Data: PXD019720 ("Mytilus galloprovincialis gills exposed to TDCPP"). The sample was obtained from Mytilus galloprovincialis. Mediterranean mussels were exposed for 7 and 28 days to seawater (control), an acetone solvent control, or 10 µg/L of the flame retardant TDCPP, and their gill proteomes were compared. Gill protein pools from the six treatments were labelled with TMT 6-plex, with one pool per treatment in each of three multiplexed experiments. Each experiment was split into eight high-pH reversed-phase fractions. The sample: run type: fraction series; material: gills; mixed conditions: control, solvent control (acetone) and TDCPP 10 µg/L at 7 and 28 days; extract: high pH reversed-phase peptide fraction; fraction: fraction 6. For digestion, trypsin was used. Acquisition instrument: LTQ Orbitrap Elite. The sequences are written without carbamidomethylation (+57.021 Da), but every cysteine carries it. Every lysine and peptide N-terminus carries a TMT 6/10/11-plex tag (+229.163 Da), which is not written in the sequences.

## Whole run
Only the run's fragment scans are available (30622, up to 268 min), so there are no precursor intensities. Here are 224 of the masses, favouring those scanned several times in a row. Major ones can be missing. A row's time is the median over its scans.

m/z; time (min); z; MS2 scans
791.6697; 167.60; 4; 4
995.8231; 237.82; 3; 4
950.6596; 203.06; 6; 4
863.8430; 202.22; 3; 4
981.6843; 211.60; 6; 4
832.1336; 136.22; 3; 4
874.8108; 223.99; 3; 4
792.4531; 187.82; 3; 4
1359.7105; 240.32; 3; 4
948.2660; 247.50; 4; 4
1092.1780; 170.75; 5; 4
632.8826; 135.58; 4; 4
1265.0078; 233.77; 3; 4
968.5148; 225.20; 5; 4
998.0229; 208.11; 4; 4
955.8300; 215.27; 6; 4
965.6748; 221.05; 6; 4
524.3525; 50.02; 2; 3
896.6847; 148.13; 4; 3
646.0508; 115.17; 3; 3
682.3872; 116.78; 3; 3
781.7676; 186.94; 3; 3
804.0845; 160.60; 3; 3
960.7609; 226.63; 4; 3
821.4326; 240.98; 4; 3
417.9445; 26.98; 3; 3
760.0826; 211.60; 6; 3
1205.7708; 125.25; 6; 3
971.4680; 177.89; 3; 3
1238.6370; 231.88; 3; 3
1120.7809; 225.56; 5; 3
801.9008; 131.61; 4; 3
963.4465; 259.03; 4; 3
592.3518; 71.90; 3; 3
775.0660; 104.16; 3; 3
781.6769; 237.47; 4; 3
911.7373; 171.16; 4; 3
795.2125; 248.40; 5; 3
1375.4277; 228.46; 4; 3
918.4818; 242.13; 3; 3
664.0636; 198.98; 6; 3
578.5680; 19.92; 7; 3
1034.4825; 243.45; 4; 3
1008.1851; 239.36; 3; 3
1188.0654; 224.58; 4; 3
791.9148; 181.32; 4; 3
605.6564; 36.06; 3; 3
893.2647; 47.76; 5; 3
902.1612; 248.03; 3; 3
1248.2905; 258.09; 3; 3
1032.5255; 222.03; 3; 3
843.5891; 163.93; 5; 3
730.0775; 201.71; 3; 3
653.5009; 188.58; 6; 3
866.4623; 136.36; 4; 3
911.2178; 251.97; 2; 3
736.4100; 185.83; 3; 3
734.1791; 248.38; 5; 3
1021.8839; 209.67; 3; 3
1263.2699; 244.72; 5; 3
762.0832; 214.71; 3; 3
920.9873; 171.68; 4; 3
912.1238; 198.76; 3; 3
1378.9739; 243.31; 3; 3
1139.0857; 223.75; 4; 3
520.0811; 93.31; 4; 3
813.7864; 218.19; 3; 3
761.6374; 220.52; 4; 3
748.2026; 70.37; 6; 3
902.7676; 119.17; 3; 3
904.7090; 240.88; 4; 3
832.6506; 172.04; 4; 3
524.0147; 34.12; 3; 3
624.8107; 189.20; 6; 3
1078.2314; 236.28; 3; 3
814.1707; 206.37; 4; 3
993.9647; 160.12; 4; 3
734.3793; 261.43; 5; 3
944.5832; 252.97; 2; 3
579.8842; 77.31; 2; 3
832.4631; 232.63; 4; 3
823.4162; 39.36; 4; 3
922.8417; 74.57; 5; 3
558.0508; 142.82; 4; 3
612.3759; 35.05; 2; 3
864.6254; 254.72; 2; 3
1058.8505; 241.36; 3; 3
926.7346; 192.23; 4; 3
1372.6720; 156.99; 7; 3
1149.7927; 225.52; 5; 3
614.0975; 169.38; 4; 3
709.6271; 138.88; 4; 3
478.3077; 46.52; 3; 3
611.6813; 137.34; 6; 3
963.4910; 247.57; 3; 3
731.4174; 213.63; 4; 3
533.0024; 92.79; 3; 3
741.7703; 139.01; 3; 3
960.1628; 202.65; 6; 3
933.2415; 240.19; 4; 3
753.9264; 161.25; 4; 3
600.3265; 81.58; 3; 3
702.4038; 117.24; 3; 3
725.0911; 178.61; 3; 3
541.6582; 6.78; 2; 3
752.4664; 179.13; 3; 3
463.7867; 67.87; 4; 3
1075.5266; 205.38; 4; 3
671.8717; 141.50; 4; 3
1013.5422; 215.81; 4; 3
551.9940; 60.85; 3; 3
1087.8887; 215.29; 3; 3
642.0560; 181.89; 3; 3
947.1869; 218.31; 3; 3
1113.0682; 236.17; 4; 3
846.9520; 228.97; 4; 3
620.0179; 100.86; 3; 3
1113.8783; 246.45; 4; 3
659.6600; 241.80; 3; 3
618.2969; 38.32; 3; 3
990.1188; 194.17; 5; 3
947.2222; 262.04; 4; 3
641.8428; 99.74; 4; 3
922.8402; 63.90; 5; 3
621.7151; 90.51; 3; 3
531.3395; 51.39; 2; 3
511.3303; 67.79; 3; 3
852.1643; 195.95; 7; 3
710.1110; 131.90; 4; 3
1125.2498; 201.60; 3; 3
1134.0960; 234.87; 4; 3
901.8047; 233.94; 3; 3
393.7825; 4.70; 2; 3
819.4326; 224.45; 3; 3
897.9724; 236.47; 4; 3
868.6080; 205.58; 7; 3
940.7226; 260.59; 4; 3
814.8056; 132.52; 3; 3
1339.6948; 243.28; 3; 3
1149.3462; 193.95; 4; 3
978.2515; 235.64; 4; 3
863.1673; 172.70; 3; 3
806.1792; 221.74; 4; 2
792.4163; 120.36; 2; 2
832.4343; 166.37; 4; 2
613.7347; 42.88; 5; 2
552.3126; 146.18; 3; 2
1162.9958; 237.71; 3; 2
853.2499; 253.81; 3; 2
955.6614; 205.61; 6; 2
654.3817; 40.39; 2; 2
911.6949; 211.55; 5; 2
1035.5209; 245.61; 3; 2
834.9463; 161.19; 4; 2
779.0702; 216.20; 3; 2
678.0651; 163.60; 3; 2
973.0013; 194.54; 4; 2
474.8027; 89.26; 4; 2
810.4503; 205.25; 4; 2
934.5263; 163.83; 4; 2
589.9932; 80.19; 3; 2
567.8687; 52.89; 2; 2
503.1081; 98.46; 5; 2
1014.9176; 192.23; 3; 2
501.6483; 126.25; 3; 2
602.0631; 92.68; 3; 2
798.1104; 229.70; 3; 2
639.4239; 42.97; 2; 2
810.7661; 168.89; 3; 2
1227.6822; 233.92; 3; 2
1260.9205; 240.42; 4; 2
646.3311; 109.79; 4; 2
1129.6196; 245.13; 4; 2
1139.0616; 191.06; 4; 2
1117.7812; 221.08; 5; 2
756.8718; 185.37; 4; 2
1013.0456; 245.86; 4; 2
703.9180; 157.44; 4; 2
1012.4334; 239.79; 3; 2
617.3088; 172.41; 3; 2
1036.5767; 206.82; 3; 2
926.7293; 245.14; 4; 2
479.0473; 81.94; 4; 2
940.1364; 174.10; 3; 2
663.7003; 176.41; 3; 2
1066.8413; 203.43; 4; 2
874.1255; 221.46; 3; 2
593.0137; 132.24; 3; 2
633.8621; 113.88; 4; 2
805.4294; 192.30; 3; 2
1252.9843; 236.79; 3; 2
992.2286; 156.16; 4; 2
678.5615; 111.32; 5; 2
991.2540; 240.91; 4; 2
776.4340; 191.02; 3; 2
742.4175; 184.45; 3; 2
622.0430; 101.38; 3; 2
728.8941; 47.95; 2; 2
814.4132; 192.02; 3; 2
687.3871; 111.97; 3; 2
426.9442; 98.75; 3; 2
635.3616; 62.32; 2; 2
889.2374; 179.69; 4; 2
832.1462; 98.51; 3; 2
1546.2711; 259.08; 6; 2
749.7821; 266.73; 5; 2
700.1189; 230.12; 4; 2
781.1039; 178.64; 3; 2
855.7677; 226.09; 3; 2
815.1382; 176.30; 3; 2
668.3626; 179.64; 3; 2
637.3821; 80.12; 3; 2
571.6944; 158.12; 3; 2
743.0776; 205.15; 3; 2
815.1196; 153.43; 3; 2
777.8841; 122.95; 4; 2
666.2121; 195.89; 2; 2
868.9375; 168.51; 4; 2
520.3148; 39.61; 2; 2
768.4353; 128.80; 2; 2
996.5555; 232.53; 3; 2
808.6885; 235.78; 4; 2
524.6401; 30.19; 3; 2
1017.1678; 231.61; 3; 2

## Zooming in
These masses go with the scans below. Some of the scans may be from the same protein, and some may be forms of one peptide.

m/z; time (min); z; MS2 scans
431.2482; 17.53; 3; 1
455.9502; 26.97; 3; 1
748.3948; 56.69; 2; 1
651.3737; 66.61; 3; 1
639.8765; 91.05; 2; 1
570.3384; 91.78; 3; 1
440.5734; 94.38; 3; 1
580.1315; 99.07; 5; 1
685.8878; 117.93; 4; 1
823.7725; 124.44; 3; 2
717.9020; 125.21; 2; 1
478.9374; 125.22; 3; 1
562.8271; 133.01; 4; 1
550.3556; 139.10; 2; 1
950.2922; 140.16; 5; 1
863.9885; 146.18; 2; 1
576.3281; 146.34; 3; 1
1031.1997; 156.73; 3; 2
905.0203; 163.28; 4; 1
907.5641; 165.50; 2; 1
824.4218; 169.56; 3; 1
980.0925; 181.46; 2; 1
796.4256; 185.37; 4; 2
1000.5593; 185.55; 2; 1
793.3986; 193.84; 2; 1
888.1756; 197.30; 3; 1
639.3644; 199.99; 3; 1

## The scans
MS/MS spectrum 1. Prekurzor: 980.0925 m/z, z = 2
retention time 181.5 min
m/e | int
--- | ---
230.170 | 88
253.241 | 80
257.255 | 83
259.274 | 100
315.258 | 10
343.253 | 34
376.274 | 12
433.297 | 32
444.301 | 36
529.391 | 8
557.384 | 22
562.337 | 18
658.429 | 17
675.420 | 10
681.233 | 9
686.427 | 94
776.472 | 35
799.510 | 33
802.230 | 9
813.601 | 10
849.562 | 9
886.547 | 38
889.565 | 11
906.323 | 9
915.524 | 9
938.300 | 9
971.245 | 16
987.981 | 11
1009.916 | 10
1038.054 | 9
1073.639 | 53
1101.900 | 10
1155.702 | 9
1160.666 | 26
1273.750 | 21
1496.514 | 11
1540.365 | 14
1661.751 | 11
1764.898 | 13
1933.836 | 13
Sequence: LTLELSPSITLEGK, probability 99%
Protein: Tripartite motif-containing protein 2/3 (MGAL_10B088142, A0A8B6EQ81)
Fragment assignments: 230.170 -> intact tag | 315.258 -> a1+ | 343.253 -> b1+ | 376.274 -> y1+ | 433.297 -> y2+ | 444.301 -> b2+ | 529.391 -> a3+ | 557.384 -> b3+ | 562.337 -> y3+ | 658.429 -> a4+ | 675.420 -> y4+ | 686.427 -> b4+ | 776.472 -> y5+ | 799.510 -> b5+ | 886.547 -> b6+ | 889.565 -> y6+ | 1073.639 -> y8+ | 1160.666 -> y9+ | 1273.750 -> y10+

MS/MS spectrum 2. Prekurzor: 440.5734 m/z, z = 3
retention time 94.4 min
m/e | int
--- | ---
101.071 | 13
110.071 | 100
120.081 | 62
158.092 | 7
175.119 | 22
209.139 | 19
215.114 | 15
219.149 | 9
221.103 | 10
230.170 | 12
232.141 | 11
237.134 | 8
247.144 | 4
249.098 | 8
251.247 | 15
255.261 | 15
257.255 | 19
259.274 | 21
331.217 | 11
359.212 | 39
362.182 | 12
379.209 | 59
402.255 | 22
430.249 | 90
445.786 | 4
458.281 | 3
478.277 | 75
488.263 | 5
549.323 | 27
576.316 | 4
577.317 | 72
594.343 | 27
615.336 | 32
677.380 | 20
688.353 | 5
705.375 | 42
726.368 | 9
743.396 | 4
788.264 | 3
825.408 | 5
Sequence: EAFQHVFGR, probability 99%
Protein: Non-canonical purine NTP phosphatase/PRRC1 domain-containing protein (MGAL_10B046717, A0A8B6FXJ3)
Fragment assignments: 101.071 -> immonium Q | 110.071 -> immonium H | 120.081 -> immonium F | 158.092 -> y1-NH3+ | 175.119 -> y1+ | 209.139 -> internal HV-CO | 215.114 -> y2-NH3+ | 219.149 -> internal VF-CO | 230.170 -> intact tag | 232.141 -> y2+ | 237.134 -> internal HV | 247.144 -> internal VF | 331.217 -> a1+ | 359.212 -> b1+ | 362.182 -> y3-NH3+ | 379.209 -> y3+ | 402.255 -> a2+ | 430.249 -> b2+ | 478.277 -> y4+ | 549.323 -> a3+ | 577.317 -> b3+ | 615.336 -> y5+ | 677.380 -> a4+ | 688.353 -> b4-NH3+ | 705.375 -> b4+ | 726.368 -> y6-NH3+ | 743.396 -> y6+ | 825.408 -> b5-NH3+

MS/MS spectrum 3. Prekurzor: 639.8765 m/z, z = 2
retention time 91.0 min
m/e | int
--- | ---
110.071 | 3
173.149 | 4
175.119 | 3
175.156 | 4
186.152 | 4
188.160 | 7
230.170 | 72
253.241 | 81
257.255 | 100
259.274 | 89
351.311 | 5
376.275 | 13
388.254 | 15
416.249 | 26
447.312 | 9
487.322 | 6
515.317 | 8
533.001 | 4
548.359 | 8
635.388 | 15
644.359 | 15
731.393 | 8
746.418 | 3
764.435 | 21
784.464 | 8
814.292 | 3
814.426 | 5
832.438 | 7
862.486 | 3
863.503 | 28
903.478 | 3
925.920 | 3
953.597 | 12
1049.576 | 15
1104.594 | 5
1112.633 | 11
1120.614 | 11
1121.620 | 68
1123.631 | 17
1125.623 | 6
Sequence: WISDTAK, probability 30% or WIDSTAK, probability 15% or none of these, probability 55%
The order of two neighbouring residues is in doubt.
Protein: Uncharacterized protein (MGAL_10B094388, A0A8B6C3U8), if the peptide is right
Fragment assignments under the best match: 230.170 -> intact tag | 376.275 -> y1+ | 388.254 -> a1+ | 416.249 -> b1+ | 447.312 -> y2+ | 548.359 -> y3+ | 731.393 -> b4+ | 814.426 -> b5-H2O+ | 832.438 -> b5+ | 863.503 -> y6+ | 903.478 -> b6+

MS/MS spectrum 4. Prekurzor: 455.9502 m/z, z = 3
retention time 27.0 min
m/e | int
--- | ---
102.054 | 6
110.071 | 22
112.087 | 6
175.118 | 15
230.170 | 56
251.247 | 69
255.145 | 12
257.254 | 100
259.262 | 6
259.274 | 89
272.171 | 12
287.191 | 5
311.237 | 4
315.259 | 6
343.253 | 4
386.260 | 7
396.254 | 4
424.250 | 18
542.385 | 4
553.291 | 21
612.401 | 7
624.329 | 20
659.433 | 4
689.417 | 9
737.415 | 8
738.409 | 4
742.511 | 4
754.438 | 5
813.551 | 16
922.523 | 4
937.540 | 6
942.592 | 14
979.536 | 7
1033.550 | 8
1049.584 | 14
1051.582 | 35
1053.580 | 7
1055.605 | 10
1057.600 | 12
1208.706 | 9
Sequence: GHEALKPR, probability 99%
Protein: Lethal(2) giant larvae protein (MGAL_10B072131, A0A8B6C4P6)
Fragment assignments: 102.054 -> immonium E | 110.071 -> immonium H | 112.087 -> immonium R-NH3 | 175.118 -> y1+ | 230.170 -> intact tag | 255.145 -> y2-NH3+ | 272.171 -> y2+ | 287.191 -> b1+ | 396.254 -> a2+ | 424.250 -> b2+ | 542.385 -> internal ALK | 553.291 -> b3+ | 612.401 -> y3-NH3+ | 624.329 -> b4+ | 737.415 -> b5+ | 742.511 -> y4+ | 813.551 -> y5+ | 942.592 -> y6+

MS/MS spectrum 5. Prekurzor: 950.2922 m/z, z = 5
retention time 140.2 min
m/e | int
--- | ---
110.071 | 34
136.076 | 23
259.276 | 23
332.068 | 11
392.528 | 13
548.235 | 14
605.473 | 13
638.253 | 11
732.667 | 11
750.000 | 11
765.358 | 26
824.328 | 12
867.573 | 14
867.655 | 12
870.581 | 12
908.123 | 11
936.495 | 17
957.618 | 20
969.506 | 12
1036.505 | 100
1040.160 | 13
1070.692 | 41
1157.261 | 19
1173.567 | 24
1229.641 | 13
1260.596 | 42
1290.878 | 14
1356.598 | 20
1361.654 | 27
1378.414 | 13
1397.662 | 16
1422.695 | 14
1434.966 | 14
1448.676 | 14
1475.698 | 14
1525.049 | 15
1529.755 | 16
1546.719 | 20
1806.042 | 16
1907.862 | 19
Sequence: KPVSSIPSEYAYASVIRPSEEPIENPSTSHSALGVSMSER, probability 60% or none of these, probability 40%
Protein: Uncharacterized protein (MGAL_10B072946, A0A8B6GGX9), if the peptide is right
Fragment assignments: 110.071 -> immonium H | 136.076 -> immonium Y | 548.235 -> internal PSEYA | 765.358 -> y7+ | 870.581 -> b4+ | 957.618 -> b5+ | 1036.505 -> y10+ | 1070.692 -> b6+ | 1173.567 -> y11+ | 1260.596 -> y12+ | 1361.654 -> y13+ | 1448.676 -> y14+ | 1475.698 -> y28-NH3++

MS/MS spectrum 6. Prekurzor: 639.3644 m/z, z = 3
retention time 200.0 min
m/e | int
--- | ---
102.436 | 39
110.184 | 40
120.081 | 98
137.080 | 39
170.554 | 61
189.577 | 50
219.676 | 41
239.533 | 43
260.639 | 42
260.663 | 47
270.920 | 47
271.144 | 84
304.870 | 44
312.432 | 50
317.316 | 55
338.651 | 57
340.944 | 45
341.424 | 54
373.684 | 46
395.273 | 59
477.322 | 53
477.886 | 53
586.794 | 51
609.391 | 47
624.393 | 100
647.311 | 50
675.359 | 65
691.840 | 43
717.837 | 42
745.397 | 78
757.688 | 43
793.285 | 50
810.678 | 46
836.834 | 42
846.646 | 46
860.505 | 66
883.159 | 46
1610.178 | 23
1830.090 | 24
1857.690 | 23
Sequence: EDITGISSFIFTK, probability 90%
Protein: Lethal(2) giant larvae protein (MGAL_10B072131, A0A8B6C4P6)
Fragment assignments: 120.081 -> immonium F | 477.322 -> y2+ | 624.393 -> y3+ | 745.397 -> b5+

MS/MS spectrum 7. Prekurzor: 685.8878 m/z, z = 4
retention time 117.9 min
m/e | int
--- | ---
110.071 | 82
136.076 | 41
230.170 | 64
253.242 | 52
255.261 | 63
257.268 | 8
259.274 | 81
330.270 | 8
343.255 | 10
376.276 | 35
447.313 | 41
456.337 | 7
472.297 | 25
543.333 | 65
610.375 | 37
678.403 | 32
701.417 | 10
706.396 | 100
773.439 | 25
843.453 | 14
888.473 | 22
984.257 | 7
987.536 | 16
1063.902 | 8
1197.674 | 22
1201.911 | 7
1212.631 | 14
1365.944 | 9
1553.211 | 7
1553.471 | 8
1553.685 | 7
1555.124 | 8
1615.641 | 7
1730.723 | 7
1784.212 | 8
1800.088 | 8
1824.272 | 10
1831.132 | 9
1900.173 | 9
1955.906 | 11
Sequence: LEAYHNQTKPLVDYYAK, probability 99%
Protein: Adenylate kinase (MGAL_10B014075, A0A8B6GKD6)
Fragment assignments: 110.071 -> immonium H | 136.076 -> immonium Y | 230.170 -> intact tag | 343.255 -> b1+ | 376.276 -> y1+ | 447.313 -> y2+ | 472.297 -> b2+ | 543.333 -> b3+ | 610.375 -> y3+ | 678.403 -> a4+ | 701.417 -> internal NQTK | 706.396 -> b4+ | 773.439 -> y4+ | 843.453 -> b5+ | 888.473 -> y5+ | 987.536 -> y6+ | 1197.674 -> y8+

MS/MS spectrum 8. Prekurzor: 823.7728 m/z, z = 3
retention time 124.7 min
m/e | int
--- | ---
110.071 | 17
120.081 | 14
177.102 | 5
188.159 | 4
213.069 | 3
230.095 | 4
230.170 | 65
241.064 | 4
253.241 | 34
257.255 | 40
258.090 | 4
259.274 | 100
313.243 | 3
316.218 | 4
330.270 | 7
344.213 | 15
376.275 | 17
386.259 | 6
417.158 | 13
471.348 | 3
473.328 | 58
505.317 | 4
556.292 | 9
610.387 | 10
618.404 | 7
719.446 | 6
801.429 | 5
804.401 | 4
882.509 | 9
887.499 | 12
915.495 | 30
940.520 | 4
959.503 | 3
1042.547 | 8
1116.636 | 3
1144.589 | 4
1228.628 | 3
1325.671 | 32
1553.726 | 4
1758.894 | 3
Sequence: NPDGSSKPWCYTLEK, probability 99%
Protein: Plasminogen (MGAL_10B026078, A0A8B6ERH6)
Fragment assignments: 230.170 -> intact tag | 316.218 -> a1+ | 344.213 -> b1+ | 376.275 -> y1+ | 505.317 -> y2+ | 556.292 -> b3+ | 618.404 -> y3+ | 719.446 -> y4+ | 882.509 -> y5+ | 1042.547 -> y6+ | 1228.628 -> y7+ | 1325.671 -> y8+

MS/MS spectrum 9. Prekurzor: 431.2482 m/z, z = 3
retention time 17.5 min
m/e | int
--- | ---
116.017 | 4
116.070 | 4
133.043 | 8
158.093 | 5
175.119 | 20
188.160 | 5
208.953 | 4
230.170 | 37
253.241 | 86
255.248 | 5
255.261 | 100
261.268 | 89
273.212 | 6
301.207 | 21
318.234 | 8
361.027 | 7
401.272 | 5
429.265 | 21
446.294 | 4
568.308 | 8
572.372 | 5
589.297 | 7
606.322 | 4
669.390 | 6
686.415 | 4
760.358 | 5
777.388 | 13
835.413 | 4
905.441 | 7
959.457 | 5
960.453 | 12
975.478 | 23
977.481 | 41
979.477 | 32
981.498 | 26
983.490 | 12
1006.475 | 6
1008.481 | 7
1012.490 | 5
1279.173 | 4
Sequence: AQCNGKR, probability 90%
Protein: SUEL-type lectin domain-containing protein (MGAL_10B065918, A0A8B6CG91)
Fragment assignments: 133.043 -> immonium C(cam) | 158.093 -> y1-NH3+ | 175.119 -> y1+ | 230.170 -> intact tag | 273.212 -> a1+ | 301.207 -> b1+ | 401.272 -> a2+ | 429.265 -> b2+ | 572.372 -> y3-NH3+ | 589.297 -> b3+ | 686.415 -> y4-NH3+ | 760.358 -> b5+

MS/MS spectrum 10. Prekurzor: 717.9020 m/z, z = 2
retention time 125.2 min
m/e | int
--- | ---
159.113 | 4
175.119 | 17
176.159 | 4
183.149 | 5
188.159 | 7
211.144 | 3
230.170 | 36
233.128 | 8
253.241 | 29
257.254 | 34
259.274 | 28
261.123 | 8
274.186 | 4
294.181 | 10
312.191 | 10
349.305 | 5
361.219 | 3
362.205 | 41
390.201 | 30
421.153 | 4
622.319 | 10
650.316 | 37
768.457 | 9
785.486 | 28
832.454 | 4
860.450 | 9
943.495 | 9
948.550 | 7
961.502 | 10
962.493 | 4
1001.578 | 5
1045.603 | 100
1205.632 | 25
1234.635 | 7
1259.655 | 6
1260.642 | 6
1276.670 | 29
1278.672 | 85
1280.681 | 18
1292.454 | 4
Sequence: CPYPLTISVR, probability 99%
Protein: SUEL-type lectin domain-containing protein (MGAL_10B065918, A0A8B6CG91)
Fragment assignments: 175.119 -> y1+ | 183.149 -> internal PL-CO | 211.144 -> internal PL | 230.170 -> intact tag | 233.128 -> internal PY-CO | 261.123 -> internal PY | 274.186 -> y2+ | 294.181 -> internal PLT-H2O | 312.191 -> internal PLT | 361.219 -> y3+ | 362.205 -> a1+ | 390.201 -> b1+ | 622.319 -> a3+ | 650.316 -> b3+ | 768.457 -> y7-NH3+ | 785.486 -> y7+ | 832.454 -> a5+ | 860.450 -> b5+ | 943.495 -> b6-H2O+ | 948.550 -> y8+ | 961.502 -> b6+ | 1045.603 -> y9+

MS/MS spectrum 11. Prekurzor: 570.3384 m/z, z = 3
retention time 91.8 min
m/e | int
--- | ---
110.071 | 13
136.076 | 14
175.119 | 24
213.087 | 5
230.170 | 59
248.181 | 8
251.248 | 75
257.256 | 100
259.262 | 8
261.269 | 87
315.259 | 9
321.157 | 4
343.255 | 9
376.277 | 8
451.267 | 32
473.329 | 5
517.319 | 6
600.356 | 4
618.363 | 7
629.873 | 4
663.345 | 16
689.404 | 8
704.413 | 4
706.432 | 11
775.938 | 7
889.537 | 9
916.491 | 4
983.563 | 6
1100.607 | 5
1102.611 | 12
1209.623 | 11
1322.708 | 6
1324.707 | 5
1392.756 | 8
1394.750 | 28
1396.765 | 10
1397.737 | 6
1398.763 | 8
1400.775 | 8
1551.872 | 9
Sequence: LSSTAKPDLYR, probability 99%
Protein: Uncharacterized protein (MGAL_10B072946, A0A8B6GGX9)
Fragment assignments: 136.076 -> immonium Y | 175.119 -> y1+ | 230.170 -> intact tag | 315.259 -> a1+ | 321.157 -> y2-NH3+ | 343.255 -> b1+ | 451.267 -> y3+ | 517.319 -> b3+ | 600.356 -> b4-H2O+ | 618.363 -> b4+ | 629.873 -> b8++ | 663.345 -> y5+ | 689.404 -> b5+

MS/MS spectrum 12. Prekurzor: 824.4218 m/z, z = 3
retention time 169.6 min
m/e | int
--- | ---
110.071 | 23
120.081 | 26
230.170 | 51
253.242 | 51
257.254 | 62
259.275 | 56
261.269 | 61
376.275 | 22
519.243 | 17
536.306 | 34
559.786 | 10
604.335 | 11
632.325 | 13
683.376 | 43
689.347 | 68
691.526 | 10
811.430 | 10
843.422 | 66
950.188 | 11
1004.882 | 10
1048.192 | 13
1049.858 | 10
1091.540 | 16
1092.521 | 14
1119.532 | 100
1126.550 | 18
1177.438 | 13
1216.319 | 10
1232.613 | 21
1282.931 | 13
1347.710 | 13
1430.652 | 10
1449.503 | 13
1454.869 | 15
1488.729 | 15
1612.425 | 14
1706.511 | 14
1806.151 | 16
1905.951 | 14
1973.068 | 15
Sequence: ECIGPGFELINNSQFCK, probability 99%
Protein: Laminin, alpha 3/5 (MGAL_10B077704, A0A8B6G9Q8)
Fragment assignments: 120.081 -> immonium F | 230.170 -> intact tag | 376.275 -> y1+ | 519.243 -> b2+ | 536.306 -> y2+ | 604.335 -> a3+ | 632.325 -> b3+ | 683.376 -> y3+ | 689.347 -> b4+ | 811.430 -> y4+ | 843.422 -> b6+ | 1091.540 -> a8+ | 1119.532 -> b8+ | 1126.550 -> y7+ | 1232.613 -> b9+

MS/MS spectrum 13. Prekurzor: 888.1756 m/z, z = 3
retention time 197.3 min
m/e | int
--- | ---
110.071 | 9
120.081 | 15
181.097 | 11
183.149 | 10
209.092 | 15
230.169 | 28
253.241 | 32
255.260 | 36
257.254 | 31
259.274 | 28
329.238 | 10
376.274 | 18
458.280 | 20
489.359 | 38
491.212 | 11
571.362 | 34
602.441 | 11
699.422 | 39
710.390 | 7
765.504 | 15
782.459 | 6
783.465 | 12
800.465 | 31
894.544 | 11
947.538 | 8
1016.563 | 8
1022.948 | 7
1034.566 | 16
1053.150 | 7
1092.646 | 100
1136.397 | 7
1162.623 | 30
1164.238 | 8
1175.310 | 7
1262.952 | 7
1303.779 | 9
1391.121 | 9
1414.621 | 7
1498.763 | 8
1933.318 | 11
Sequence: VELQTFSQPTPIPTEYILK, probability 99%
Protein: Non-canonical purine NTP phosphatase/PRRC1 domain-containing protein (MGAL_10B046717, A0A8B6FXJ3)
Fragment assignments: 120.081 -> immonium F | 230.169 -> intact tag | 329.238 -> b1+ | 376.274 -> y1+ | 458.280 -> b2+ | 489.359 -> y2+ | 491.212 -> internal PTEY | 571.362 -> b3+ | 602.441 -> y3+ | 699.422 -> b4+ | 765.504 -> y4+ | 782.459 -> b5-H2O+ | 800.465 -> b5+ | 894.544 -> y5+ | 947.538 -> b6+ | 1016.563 -> b7-H2O+ | 1034.566 -> b7+ | 1092.646 -> y7+ | 1162.623 -> b8+

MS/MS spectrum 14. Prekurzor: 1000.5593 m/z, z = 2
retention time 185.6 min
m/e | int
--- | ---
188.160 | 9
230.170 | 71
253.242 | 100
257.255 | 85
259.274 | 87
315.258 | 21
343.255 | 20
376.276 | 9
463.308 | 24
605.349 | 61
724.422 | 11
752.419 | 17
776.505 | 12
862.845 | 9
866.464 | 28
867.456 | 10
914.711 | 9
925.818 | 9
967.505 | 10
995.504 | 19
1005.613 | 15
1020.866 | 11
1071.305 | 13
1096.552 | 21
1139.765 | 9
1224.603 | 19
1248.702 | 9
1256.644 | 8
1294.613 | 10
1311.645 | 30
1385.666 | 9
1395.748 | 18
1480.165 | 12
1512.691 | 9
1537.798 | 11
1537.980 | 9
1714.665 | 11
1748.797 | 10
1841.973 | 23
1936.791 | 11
Sequence: LFDFNETQSIISK, probability 99%
Protein: Sulfhydryl light chain (MGAL_10B060942, A0A8B6HJD5)
Fragment assignments: 230.170 -> intact tag | 315.258 -> a1+ | 343.255 -> b1+ | 376.276 -> y1+ | 463.308 -> y2+ | 605.349 -> b3+ | 724.422 -> a4+ | 752.419 -> b4+ | 776.505 -> y5+ | 866.464 -> b5+ | 967.505 -> a6+ | 995.504 -> b6+ | 1005.613 -> y7+ | 1096.552 -> b7+ | 1224.603 -> b8+ | 1248.702 -> y9+ | 1294.613 -> b9-NH3+ | 1311.645 -> b9+ | 1537.798 -> b11+

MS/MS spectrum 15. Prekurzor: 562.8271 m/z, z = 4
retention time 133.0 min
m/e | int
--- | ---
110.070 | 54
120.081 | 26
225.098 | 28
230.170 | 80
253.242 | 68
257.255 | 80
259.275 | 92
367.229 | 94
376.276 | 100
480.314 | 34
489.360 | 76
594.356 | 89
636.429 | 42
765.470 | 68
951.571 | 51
Sequence: HLNLQPIDHSVEFLK, probability 99%
Protein: Laminin, alpha 3/5 (MGAL_10B077704, A0A8B6G9Q8)
Fragment assignments: 110.070 -> immonium H | 120.081 -> immonium F | 225.098 -> internal HS | 230.170 -> intact tag | 367.229 -> b1+ | 376.276 -> y1+ | 480.314 -> b2+ | 489.360 -> y2+ | 594.356 -> b3+ | 636.429 -> y3+ | 765.470 -> y4+ | 951.571 -> y6+

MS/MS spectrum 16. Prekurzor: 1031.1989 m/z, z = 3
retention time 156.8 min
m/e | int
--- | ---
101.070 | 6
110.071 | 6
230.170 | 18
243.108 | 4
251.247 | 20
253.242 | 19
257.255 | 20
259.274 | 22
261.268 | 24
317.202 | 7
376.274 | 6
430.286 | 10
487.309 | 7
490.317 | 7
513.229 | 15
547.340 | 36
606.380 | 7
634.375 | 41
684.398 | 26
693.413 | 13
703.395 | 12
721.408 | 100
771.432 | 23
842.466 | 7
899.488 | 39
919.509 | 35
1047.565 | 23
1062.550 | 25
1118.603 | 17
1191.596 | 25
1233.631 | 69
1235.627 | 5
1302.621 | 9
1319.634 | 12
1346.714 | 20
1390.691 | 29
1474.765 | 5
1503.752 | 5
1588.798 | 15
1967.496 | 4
Sequence: SIGFSPTQADLQNIAQEYGASHGNK, probability 99%
Protein: Sulfhydryl light chain (MGAL_10B060942, A0A8B6HJD5)
Fragment assignments: 101.070 -> immonium Q | 110.071 -> immonium H | 230.170 -> intact tag | 243.108 -> internal QN | 317.202 -> b1+ | 376.274 -> y1+ | 430.286 -> b2+ | 487.309 -> b3+ | 490.317 -> y2+ | 513.229 -> internal PTQAD | 547.340 -> y3+ | 606.380 -> a4+ | 634.375 -> b4+ | 684.398 -> y4+ | 693.413 -> a5+ | 703.395 -> b5-H2O+ | 721.408 -> b5+ | 771.432 -> y5+ | 842.466 -> y6+ | 899.488 -> y7+ | 919.509 -> b7+ | 1047.565 -> b8+ | 1062.550 -> y8+ | 1118.603 -> b9+ | 1191.596 -> y9+ | 1233.631 -> b10+ | 1302.621 -> y10-NH3+ | 1346.714 -> b11+ | 1390.691 -> y11+ | 1474.765 -> b12+

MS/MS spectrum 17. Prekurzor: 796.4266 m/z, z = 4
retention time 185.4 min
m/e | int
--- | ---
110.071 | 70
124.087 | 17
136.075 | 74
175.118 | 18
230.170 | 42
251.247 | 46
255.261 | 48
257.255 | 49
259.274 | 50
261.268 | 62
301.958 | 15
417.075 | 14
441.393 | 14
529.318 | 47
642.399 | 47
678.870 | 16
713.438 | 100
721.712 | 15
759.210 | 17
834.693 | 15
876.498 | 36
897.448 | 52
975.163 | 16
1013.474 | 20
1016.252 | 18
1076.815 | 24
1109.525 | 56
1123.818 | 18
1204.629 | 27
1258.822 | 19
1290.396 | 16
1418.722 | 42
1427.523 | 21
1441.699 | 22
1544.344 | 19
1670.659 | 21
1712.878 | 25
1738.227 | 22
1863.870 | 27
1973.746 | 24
Sequence: DALLAYVGGDHIPGRPVIPDYMSVELR, probability 90%
Protein: Laminin, alpha 3/5 (MGAL_10B077704, A0A8B6G9Q8)
Fragment assignments: 110.071 -> immonium H | 136.075 -> immonium Y | 175.118 -> y1+ | 230.170 -> intact tag | 529.318 -> b3+ | 642.399 -> b4+ | 713.438 -> b5+ | 876.498 -> b6+ | 897.448 -> y7+ | 1109.525 -> y9+ | 1204.629 -> b10+ | 1418.722 -> y12+

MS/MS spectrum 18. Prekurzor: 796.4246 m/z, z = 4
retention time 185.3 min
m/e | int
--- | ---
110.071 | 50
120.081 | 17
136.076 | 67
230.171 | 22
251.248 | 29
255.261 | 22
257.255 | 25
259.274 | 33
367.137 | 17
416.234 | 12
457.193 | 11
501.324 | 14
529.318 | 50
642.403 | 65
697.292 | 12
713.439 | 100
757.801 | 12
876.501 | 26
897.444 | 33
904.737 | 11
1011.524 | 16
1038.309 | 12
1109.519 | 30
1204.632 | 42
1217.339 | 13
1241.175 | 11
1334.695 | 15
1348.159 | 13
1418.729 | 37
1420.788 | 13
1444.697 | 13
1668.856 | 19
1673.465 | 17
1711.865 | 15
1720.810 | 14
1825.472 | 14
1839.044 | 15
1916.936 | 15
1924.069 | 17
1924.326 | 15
The same precursor as scan 17 and at about the same time. The peaks in common include that scan's b3+, b4+, b5+, b6+, b10+, y7+, y9+ and y12+.
Sequence: DALLAYVGGDHIPGRPVIPDYMSVELR, probability 90%
Protein: Laminin, alpha 3/5 (MGAL_10B077704, A0A8B6G9Q8)
Fragment assignments: 110.071 -> immonium H | 136.076 -> immonium Y | 230.171 -> intact tag | 367.137 -> internal GGDH | 416.234 -> b2+ | 501.324 -> a3+ | 529.318 -> b3+ | 642.403 -> b4+ | 713.439 -> b5+ | 876.501 -> b6+ | 897.444 -> y7+ | 1109.519 -> y9+ | 1204.632 -> b10+ | 1418.729 -> y12+ | 1711.865 -> y15-NH3+

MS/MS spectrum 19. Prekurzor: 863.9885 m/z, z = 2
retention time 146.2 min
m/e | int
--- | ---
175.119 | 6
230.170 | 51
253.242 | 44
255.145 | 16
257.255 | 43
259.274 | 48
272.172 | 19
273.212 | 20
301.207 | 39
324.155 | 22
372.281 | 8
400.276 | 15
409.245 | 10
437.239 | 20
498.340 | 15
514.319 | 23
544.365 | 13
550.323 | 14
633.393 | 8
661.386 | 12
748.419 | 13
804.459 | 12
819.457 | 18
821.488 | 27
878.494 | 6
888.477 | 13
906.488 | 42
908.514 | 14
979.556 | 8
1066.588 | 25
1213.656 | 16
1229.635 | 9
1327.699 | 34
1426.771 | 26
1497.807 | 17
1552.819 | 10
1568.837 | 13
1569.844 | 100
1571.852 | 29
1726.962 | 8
Sequence: AVNFSASPPEIIPR, probability 99%
Protein: Uncharacterized protein (MGAL_10B072946, A0A8B6GGX9)
Fragment assignments: 175.119 -> y1+ | 230.170 -> intact tag | 255.145 -> y2-NH3+ | 272.172 -> y2+ | 273.212 -> a1+ | 301.207 -> b1+ | 324.155 -> internal PPE | 372.281 -> a2+ | 400.276 -> b2+ | 437.239 -> internal PPEI | 498.340 -> y4+ | 514.319 -> b3+ | 550.323 -> internal PPEII | 633.393 -> a4+ | 661.386 -> b4+ | 748.419 -> b5+ | 804.459 -> y7-NH3+ | 819.457 -> b6+ | 821.488 -> y7+ | 878.494 -> a7+ | 888.477 -> b7-H2O+ | 906.488 -> b7+ | 908.514 -> y8+ | 979.556 -> y9+ | 1066.588 -> y10+ | 1213.656 -> y11+ | 1229.635 -> b10+ | 1327.699 -> y12+ | 1426.771 -> y13+ | 1726.962 -> prec+

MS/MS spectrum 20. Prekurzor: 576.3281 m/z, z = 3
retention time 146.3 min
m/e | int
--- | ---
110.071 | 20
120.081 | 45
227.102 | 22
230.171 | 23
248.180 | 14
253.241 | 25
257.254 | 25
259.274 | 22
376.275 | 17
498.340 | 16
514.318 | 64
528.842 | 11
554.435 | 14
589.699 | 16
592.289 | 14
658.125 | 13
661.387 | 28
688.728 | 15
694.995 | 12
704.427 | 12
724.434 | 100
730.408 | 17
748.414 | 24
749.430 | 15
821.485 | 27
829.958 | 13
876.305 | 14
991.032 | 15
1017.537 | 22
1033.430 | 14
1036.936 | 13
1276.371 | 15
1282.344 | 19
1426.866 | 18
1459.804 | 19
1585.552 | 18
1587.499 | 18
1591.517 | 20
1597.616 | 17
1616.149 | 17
Same neutral mass as scan 19, at another charge and at about the same time. Shared peaks include scan 19's b3+, b4+, b5+, y4+ and y7+.
Sequence: AVNFSASPPEIIPR, probability 90%
Protein: Uncharacterized protein (MGAL_10B072946, A0A8B6GGX9)
Fragment assignments: 120.081 -> immonium F | 230.171 -> intact tag | 498.340 -> y4+ | 514.318 -> b3+ | 661.387 -> b4+ | 724.434 -> y6+ | 730.408 -> b5-H2O+ | 748.414 -> b5+ | 821.485 -> y7+

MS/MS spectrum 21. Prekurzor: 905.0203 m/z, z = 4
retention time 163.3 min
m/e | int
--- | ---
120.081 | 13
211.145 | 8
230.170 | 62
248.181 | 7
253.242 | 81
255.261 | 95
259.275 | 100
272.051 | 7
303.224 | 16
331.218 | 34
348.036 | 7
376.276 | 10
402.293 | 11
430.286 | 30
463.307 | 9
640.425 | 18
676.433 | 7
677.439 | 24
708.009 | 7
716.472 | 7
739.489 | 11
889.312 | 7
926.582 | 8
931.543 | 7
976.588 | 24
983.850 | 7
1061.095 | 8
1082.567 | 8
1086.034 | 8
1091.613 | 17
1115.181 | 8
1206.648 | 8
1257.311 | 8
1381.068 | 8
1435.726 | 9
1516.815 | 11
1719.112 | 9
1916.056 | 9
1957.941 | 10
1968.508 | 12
Sequence: TVPLVNTVKDWDVQKDDAEVTLSK, probability 90%
Protein: Reverse transcriptase domain-containing protein (MGAL_10B089913, A0A8B6BZ12)
Fragment assignments: 230.170 -> intact tag | 303.224 -> a1+ | 331.218 -> b1+ | 376.276 -> y1+ | 402.293 -> a2+ | 430.286 -> b2+ | 463.307 -> y2+ | 640.425 -> b4+ | 677.439 -> y4+ | 739.489 -> b5+ | 976.588 -> y7+ | 1091.613 -> y8+ | 1206.648 -> y9+

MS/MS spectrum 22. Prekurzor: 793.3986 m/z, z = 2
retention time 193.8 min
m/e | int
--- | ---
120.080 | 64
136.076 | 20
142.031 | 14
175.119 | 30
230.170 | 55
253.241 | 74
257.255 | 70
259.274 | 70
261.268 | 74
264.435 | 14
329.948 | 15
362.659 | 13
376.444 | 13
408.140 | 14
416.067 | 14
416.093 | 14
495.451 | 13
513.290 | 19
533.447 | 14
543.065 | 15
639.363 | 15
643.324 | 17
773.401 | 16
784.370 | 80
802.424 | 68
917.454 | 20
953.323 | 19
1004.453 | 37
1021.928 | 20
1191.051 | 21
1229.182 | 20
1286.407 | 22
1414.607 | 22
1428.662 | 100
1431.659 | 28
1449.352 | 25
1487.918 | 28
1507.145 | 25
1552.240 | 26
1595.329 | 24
Sequence: FYEDYGLFFR, probability 99%
Protein: TNF receptor-associated protein 1 (MGAL_10B034574, A0A8B6D8J9)
Fragment assignments: 120.080 -> immonium F | 136.076 -> immonium Y | 175.119 -> y1+ | 230.170 -> intact tag | 408.140 -> internal YED | 639.363 -> y5+ | 784.370 -> b4+ | 802.424 -> y6+ | 917.454 -> y7+ | 1004.453 -> b6+

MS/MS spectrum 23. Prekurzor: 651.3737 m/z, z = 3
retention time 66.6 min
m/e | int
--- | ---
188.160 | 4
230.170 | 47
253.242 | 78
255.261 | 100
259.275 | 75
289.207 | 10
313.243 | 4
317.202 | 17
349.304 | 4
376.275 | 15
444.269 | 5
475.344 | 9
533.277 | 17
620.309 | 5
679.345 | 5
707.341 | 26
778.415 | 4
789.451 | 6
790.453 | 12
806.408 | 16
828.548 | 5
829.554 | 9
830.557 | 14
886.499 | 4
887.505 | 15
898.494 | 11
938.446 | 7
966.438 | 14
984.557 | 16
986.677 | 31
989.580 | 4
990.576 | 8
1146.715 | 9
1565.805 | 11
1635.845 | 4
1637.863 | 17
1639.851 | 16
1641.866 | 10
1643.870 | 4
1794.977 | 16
Sequence: STDSSVCPGKVK, probability 99%
Protein: SUEL-type lectin domain-containing protein (MGAL_10B065918, A0A8B6CG91)
Fragment assignments: 230.170 -> intact tag | 289.207 -> a1+ | 317.202 -> b1+ | 376.275 -> y1+ | 475.344 -> y2+ | 533.277 -> b3+ | 620.309 -> b4+ | 679.345 -> a5+ | 707.341 -> b5+ | 778.415 -> a6+ | 806.408 -> b6+ | 938.446 -> a7+ | 966.438 -> b7+ | 986.677 -> y5+ | 1146.715 -> y6+

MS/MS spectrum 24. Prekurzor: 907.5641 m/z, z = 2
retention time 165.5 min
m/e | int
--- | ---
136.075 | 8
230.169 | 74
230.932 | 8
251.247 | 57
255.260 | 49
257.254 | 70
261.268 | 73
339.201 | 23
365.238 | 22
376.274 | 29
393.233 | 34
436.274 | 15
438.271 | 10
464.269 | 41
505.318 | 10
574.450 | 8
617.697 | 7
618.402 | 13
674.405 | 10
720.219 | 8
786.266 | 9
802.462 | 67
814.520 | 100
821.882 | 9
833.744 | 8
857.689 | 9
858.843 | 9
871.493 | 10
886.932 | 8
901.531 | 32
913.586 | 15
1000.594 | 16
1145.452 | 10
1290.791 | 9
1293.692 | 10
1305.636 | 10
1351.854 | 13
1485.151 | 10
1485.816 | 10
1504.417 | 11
Sequence: YAPLQVVPVIEK, probability 99%
Protein: Cytoplasmic FMR1-interacting protein (MGAL_10B046681, A0A8B6F6V8)
Fragment assignments: 136.075 -> immonium Y | 230.169 -> intact tag | 339.201 -> internal PLQ | 365.238 -> a1+ | 376.274 -> y1+ | 393.233 -> b1+ | 436.274 -> a2+ | 438.271 -> internal PLQV | 464.269 -> b2+ | 505.318 -> y2+ | 618.402 -> y3+ | 674.405 -> b4+ | 802.462 -> b5+ | 814.520 -> y5+ | 901.531 -> b6+ | 913.586 -> y6+ | 1000.594 -> b7+

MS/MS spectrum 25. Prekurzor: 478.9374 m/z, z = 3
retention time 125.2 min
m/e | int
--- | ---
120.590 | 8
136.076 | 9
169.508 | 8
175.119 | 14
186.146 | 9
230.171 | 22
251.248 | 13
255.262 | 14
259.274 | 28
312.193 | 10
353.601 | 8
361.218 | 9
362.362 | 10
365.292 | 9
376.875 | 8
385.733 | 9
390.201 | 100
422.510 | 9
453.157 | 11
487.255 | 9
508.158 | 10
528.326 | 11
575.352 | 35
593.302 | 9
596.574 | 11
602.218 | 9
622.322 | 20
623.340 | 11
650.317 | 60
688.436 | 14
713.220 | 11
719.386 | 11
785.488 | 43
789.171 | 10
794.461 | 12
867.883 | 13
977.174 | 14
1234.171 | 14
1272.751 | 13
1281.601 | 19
The same neutral mass as scan 10, in a different charge state and at about the same time. Recurring here: scan 10's b1+, b3+, y1+, y3+ and y7+.
Sequence: CPYPLTISVR, probability 99%
Protein: SUEL-type lectin domain-containing protein (MGAL_10B065918, A0A8B6CG91)
Fragment assignments: 136.076 -> immonium Y | 175.119 -> y1+ | 230.171 -> intact tag | 312.193 -> internal PLT | 361.218 -> y3+ | 390.201 -> b1+ | 487.255 -> b2+ | 575.352 -> y5+ | 622.322 -> a3+ | 650.317 -> b3+ | 688.436 -> y6+ | 785.488 -> y7+

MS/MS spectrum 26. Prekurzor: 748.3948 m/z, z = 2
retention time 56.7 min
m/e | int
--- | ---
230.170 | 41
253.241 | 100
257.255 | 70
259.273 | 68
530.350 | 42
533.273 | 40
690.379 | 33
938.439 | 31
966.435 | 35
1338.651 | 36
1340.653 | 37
Against scan 23, this peptide measures about 456.32 Da lighter. The peaks in common include scan 23's b3+ and b7+. Moved by the same mass: scan 23's y5+ to 530.350 (y3+ here), y6+ to 690.379 (y4+ here).
Sequence: STDSSVCPGK, probability 90%
Protein: SUEL-type lectin domain-containing protein (MGAL_10B065918, A0A8B6CG91)
Fragment assignments: 230.170 -> intact tag | 530.350 -> y3+ | 533.273 -> b3+ | 690.379 -> y4+ | 938.439 -> a7+ | 966.435 -> b7+

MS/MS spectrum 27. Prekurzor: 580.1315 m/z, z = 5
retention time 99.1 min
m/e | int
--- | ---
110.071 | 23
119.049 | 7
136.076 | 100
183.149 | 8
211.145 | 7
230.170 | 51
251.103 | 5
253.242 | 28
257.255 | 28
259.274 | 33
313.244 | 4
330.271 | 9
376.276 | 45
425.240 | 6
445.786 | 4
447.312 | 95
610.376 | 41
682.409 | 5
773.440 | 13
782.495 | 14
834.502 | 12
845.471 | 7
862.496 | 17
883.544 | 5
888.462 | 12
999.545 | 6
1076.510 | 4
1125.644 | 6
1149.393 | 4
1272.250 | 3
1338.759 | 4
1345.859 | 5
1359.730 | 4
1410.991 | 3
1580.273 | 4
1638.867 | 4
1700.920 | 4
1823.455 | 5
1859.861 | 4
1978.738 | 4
Against scan 7, the neutral mass is about 156.10 Da heavier. The peaks in common include scan 7's y1+, y2+, y3+, y4+ and y5+. Shifted by that mass: scan 7's b4+ to 862.496 (b5+ here), b5+ to 999.545 (b6+ here).
Sequence: RLEAYHNQTKPLVDYYAK, probability 90%
Protein: Adenylate kinase (MGAL_10B014075, A0A8B6GKD6)
Fragment assignments: 110.071 -> immonium H | 136.076 -> immonium Y | 183.149 -> internal PL-CO | 211.145 -> internal PL | 230.170 -> intact tag | 376.276 -> y1+ | 425.240 -> internal PLVD | 447.312 -> y2+ | 610.376 -> y3+ | 682.409 -> b4-NH3+ | 773.440 -> y4+ | 834.502 -> a5+ | 845.471 -> b5-NH3+ | 862.496 -> b5+ | 888.462 -> y5+ | 999.545 -> b6+

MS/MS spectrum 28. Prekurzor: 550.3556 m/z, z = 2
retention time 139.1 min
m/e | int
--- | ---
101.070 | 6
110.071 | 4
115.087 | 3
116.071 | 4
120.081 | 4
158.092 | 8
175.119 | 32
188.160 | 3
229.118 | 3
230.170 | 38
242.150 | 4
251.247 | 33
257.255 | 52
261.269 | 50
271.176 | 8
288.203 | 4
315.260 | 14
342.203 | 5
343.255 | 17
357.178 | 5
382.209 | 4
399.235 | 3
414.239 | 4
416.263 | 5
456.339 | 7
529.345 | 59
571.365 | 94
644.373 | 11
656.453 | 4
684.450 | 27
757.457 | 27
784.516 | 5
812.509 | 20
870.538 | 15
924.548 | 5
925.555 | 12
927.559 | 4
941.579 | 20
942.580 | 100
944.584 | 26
Sequence: IIDLQIR, probability 65% or IIDIQLR, probability 35%
The I/L forms fit the peaks equally well.
Protein: Laminin, alpha 3/5 (MGAL_10B077704, A0A8B6G9Q8)
Fragment assignments under the best match: 101.070 -> immonium Q | 158.092 -> y1-NH3+ | 175.119 -> y1+ | 229.118 -> internal ID | 230.170 -> intact tag | 242.150 -> internal LQ | 271.176 -> y2-NH3+ | 288.203 -> y2+ | 315.260 -> a1+ | 342.203 -> internal IDL | 343.255 -> b1+ | 357.178 -> internal DLQ | 399.235 -> y3-NH3+ | 416.263 -> y3+ | 456.339 -> b2+ | 529.345 -> y4+ | 571.365 -> b3+ | 644.373 -> y5+ | 656.453 -> a4+ | 684.450 -> b4+ | 757.457 -> y6+ | 784.516 -> a5+ | 812.509 -> b5+

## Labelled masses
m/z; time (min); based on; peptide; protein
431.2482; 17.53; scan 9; AQCNGKR; SUEL-type lectin domain-containing protein (A0A8B6CG91)
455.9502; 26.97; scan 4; GHEALKPR; Lethal(2) giant larvae protein (A0A8B6C4P6)
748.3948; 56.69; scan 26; STDSSVCPGK; SUEL-type lectin domain-containing protein (A0A8B6CG91)
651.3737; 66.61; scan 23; STDSSVCPGKVK; SUEL-type lectin domain-containing protein (A0A8B6CG91)
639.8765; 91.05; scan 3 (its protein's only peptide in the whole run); WISDTAK (only a guess); Uncharacterized protein (A0A8B6C3U8), if the peptide is right (rests on one peptide)
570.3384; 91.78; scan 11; LSSTAKPDLYR; Uncharacterized protein (A0A8B6GGX9)
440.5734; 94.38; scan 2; EAFQHVFGR; Non-canonical purine NTP phosphatase/PRRC1 domain-containing protein (A0A8B6FXJ3)
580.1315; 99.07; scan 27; RLEAYHNQTKPLVDYYAK; Adenylate kinase (A0A8B6GKD6)
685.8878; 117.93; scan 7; LEAYHNQTKPLVDYYAK; Adenylate kinase (A0A8B6GKD6)
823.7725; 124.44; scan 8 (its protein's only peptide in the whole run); NPDGSSKPWCYTLEK; Plasminogen (A0A8B6ERH6) (rests on one peptide)
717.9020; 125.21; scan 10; CPYPLTISVR; SUEL-type lectin domain-containing protein (A0A8B6CG91)
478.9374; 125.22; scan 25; CPYPLTISVR; SUEL-type lectin domain-containing protein (A0A8B6CG91)
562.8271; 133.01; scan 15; HLNLQPIDHSVEFLK; Laminin, alpha 3/5 (A0A8B6G9Q8)
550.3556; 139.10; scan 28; IIDLQIR (I or L uncertain); Laminin, alpha 3/5 (A0A8B6G9Q8)
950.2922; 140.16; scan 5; KPVSSIPSEYAYASVIRPSEEPIENPSTSHSALGVSMSER (uncertain); Uncharacterized protein (A0A8B6GGX9), if the peptide is right
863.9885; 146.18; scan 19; AVNFSASPPEIIPR; Uncharacterized protein (A0A8B6GGX9)
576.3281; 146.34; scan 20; AVNFSASPPEIIPR; Uncharacterized protein (A0A8B6GGX9)
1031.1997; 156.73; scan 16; SIGFSPTQADLQNIAQEYGASHGNK; Sulfhydryl light chain (A0A8B6HJD5)
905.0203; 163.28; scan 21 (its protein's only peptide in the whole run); TVPLVNTVKDWDVQKDDAEVTLSK; Reverse transcriptase domain-containing protein (A0A8B6BZ12) (rests on one peptide)
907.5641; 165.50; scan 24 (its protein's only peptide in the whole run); YAPLQVVPVIEK; Cytoplasmic FMR1-interacting protein (A0A8B6F6V8) (rests on one peptide)
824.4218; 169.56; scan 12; ECIGPGFELINNSQFCK; Laminin, alpha 3/5 (A0A8B6G9Q8)
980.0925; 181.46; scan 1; LTLELSPSITLEGK; Tripartite motif-containing protein 2/3 (A0A8B6EQ81)
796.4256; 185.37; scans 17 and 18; DALLAYVGGDHIPGRPVIPDYMSVELR; Laminin, alpha 3/5 (A0A8B6G9Q8)
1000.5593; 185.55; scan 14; LFDFNETQSIISK; Sulfhydryl light chain (A0A8B6HJD5)
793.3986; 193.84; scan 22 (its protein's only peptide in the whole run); FYEDYGLFFR; TNF receptor-associated protein 1 (A0A8B6D8J9) (rests on one peptide)
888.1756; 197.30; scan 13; VELQTFSQPTPIPTEYILK; Non-canonical purine NTP phosphatase/PRRC1 domain-containing protein (A0A8B6FXJ3)
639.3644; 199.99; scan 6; EDITGISSFIFTK; Lethal(2) giant larvae protein (A0A8B6C4P6)

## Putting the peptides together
- Scans 2 and 13: 2 peptides of Non-canonical purine NTP phosphatase/PRRC1 domain-containing protein (MGAL_10B046717, A0A8B6FXJ3). These scans cover residues 195-203 and 278-296 of its 366 residues.
- Scans 4 and 6: 2 peptides of Lethal(2) giant larvae protein (MGAL_10B072131, A0A8B6C4P6). These scans cover residues 278-285 and 568-580 of its 789 residues.
- Scans 7 and 27: 2 peptides of Adenylate kinase (MGAL_10B014075, A0A8B6GKD6). These scans cover residues 183-200 of its 249 residues.
- Scans 9, 10, 23, 25 and 26: 4 peptides of SUEL-type lectin domain-containing protein (MGAL_10B065918, A0A8B6CG91). These scans cover residues 36-45, 52-63 and 78-84 of its 125 residues.
- Scans 11, 19 and 20: 2 peptides of Uncharacterized protein (MGAL_10B072946, A0A8B6GGX9). These scans cover residues 536-546 and 690-703 of its 740 residues. Scan 5 may belong here too.
- Scans 12, 15, 17, 18 and 28: 4 peptides of Laminin, alpha 3/5 (MGAL_10B077704, A0A8B6G9Q8). These scans cover residues 895-901, 1349-1380 and 2718-2744 of its 3651 residues.
- Scans 14 and 16: 2 peptides of Sulfhydryl light chain (MGAL_10B060942, A0A8B6HJD5). These scans cover residues 38-75 of its 254 residues.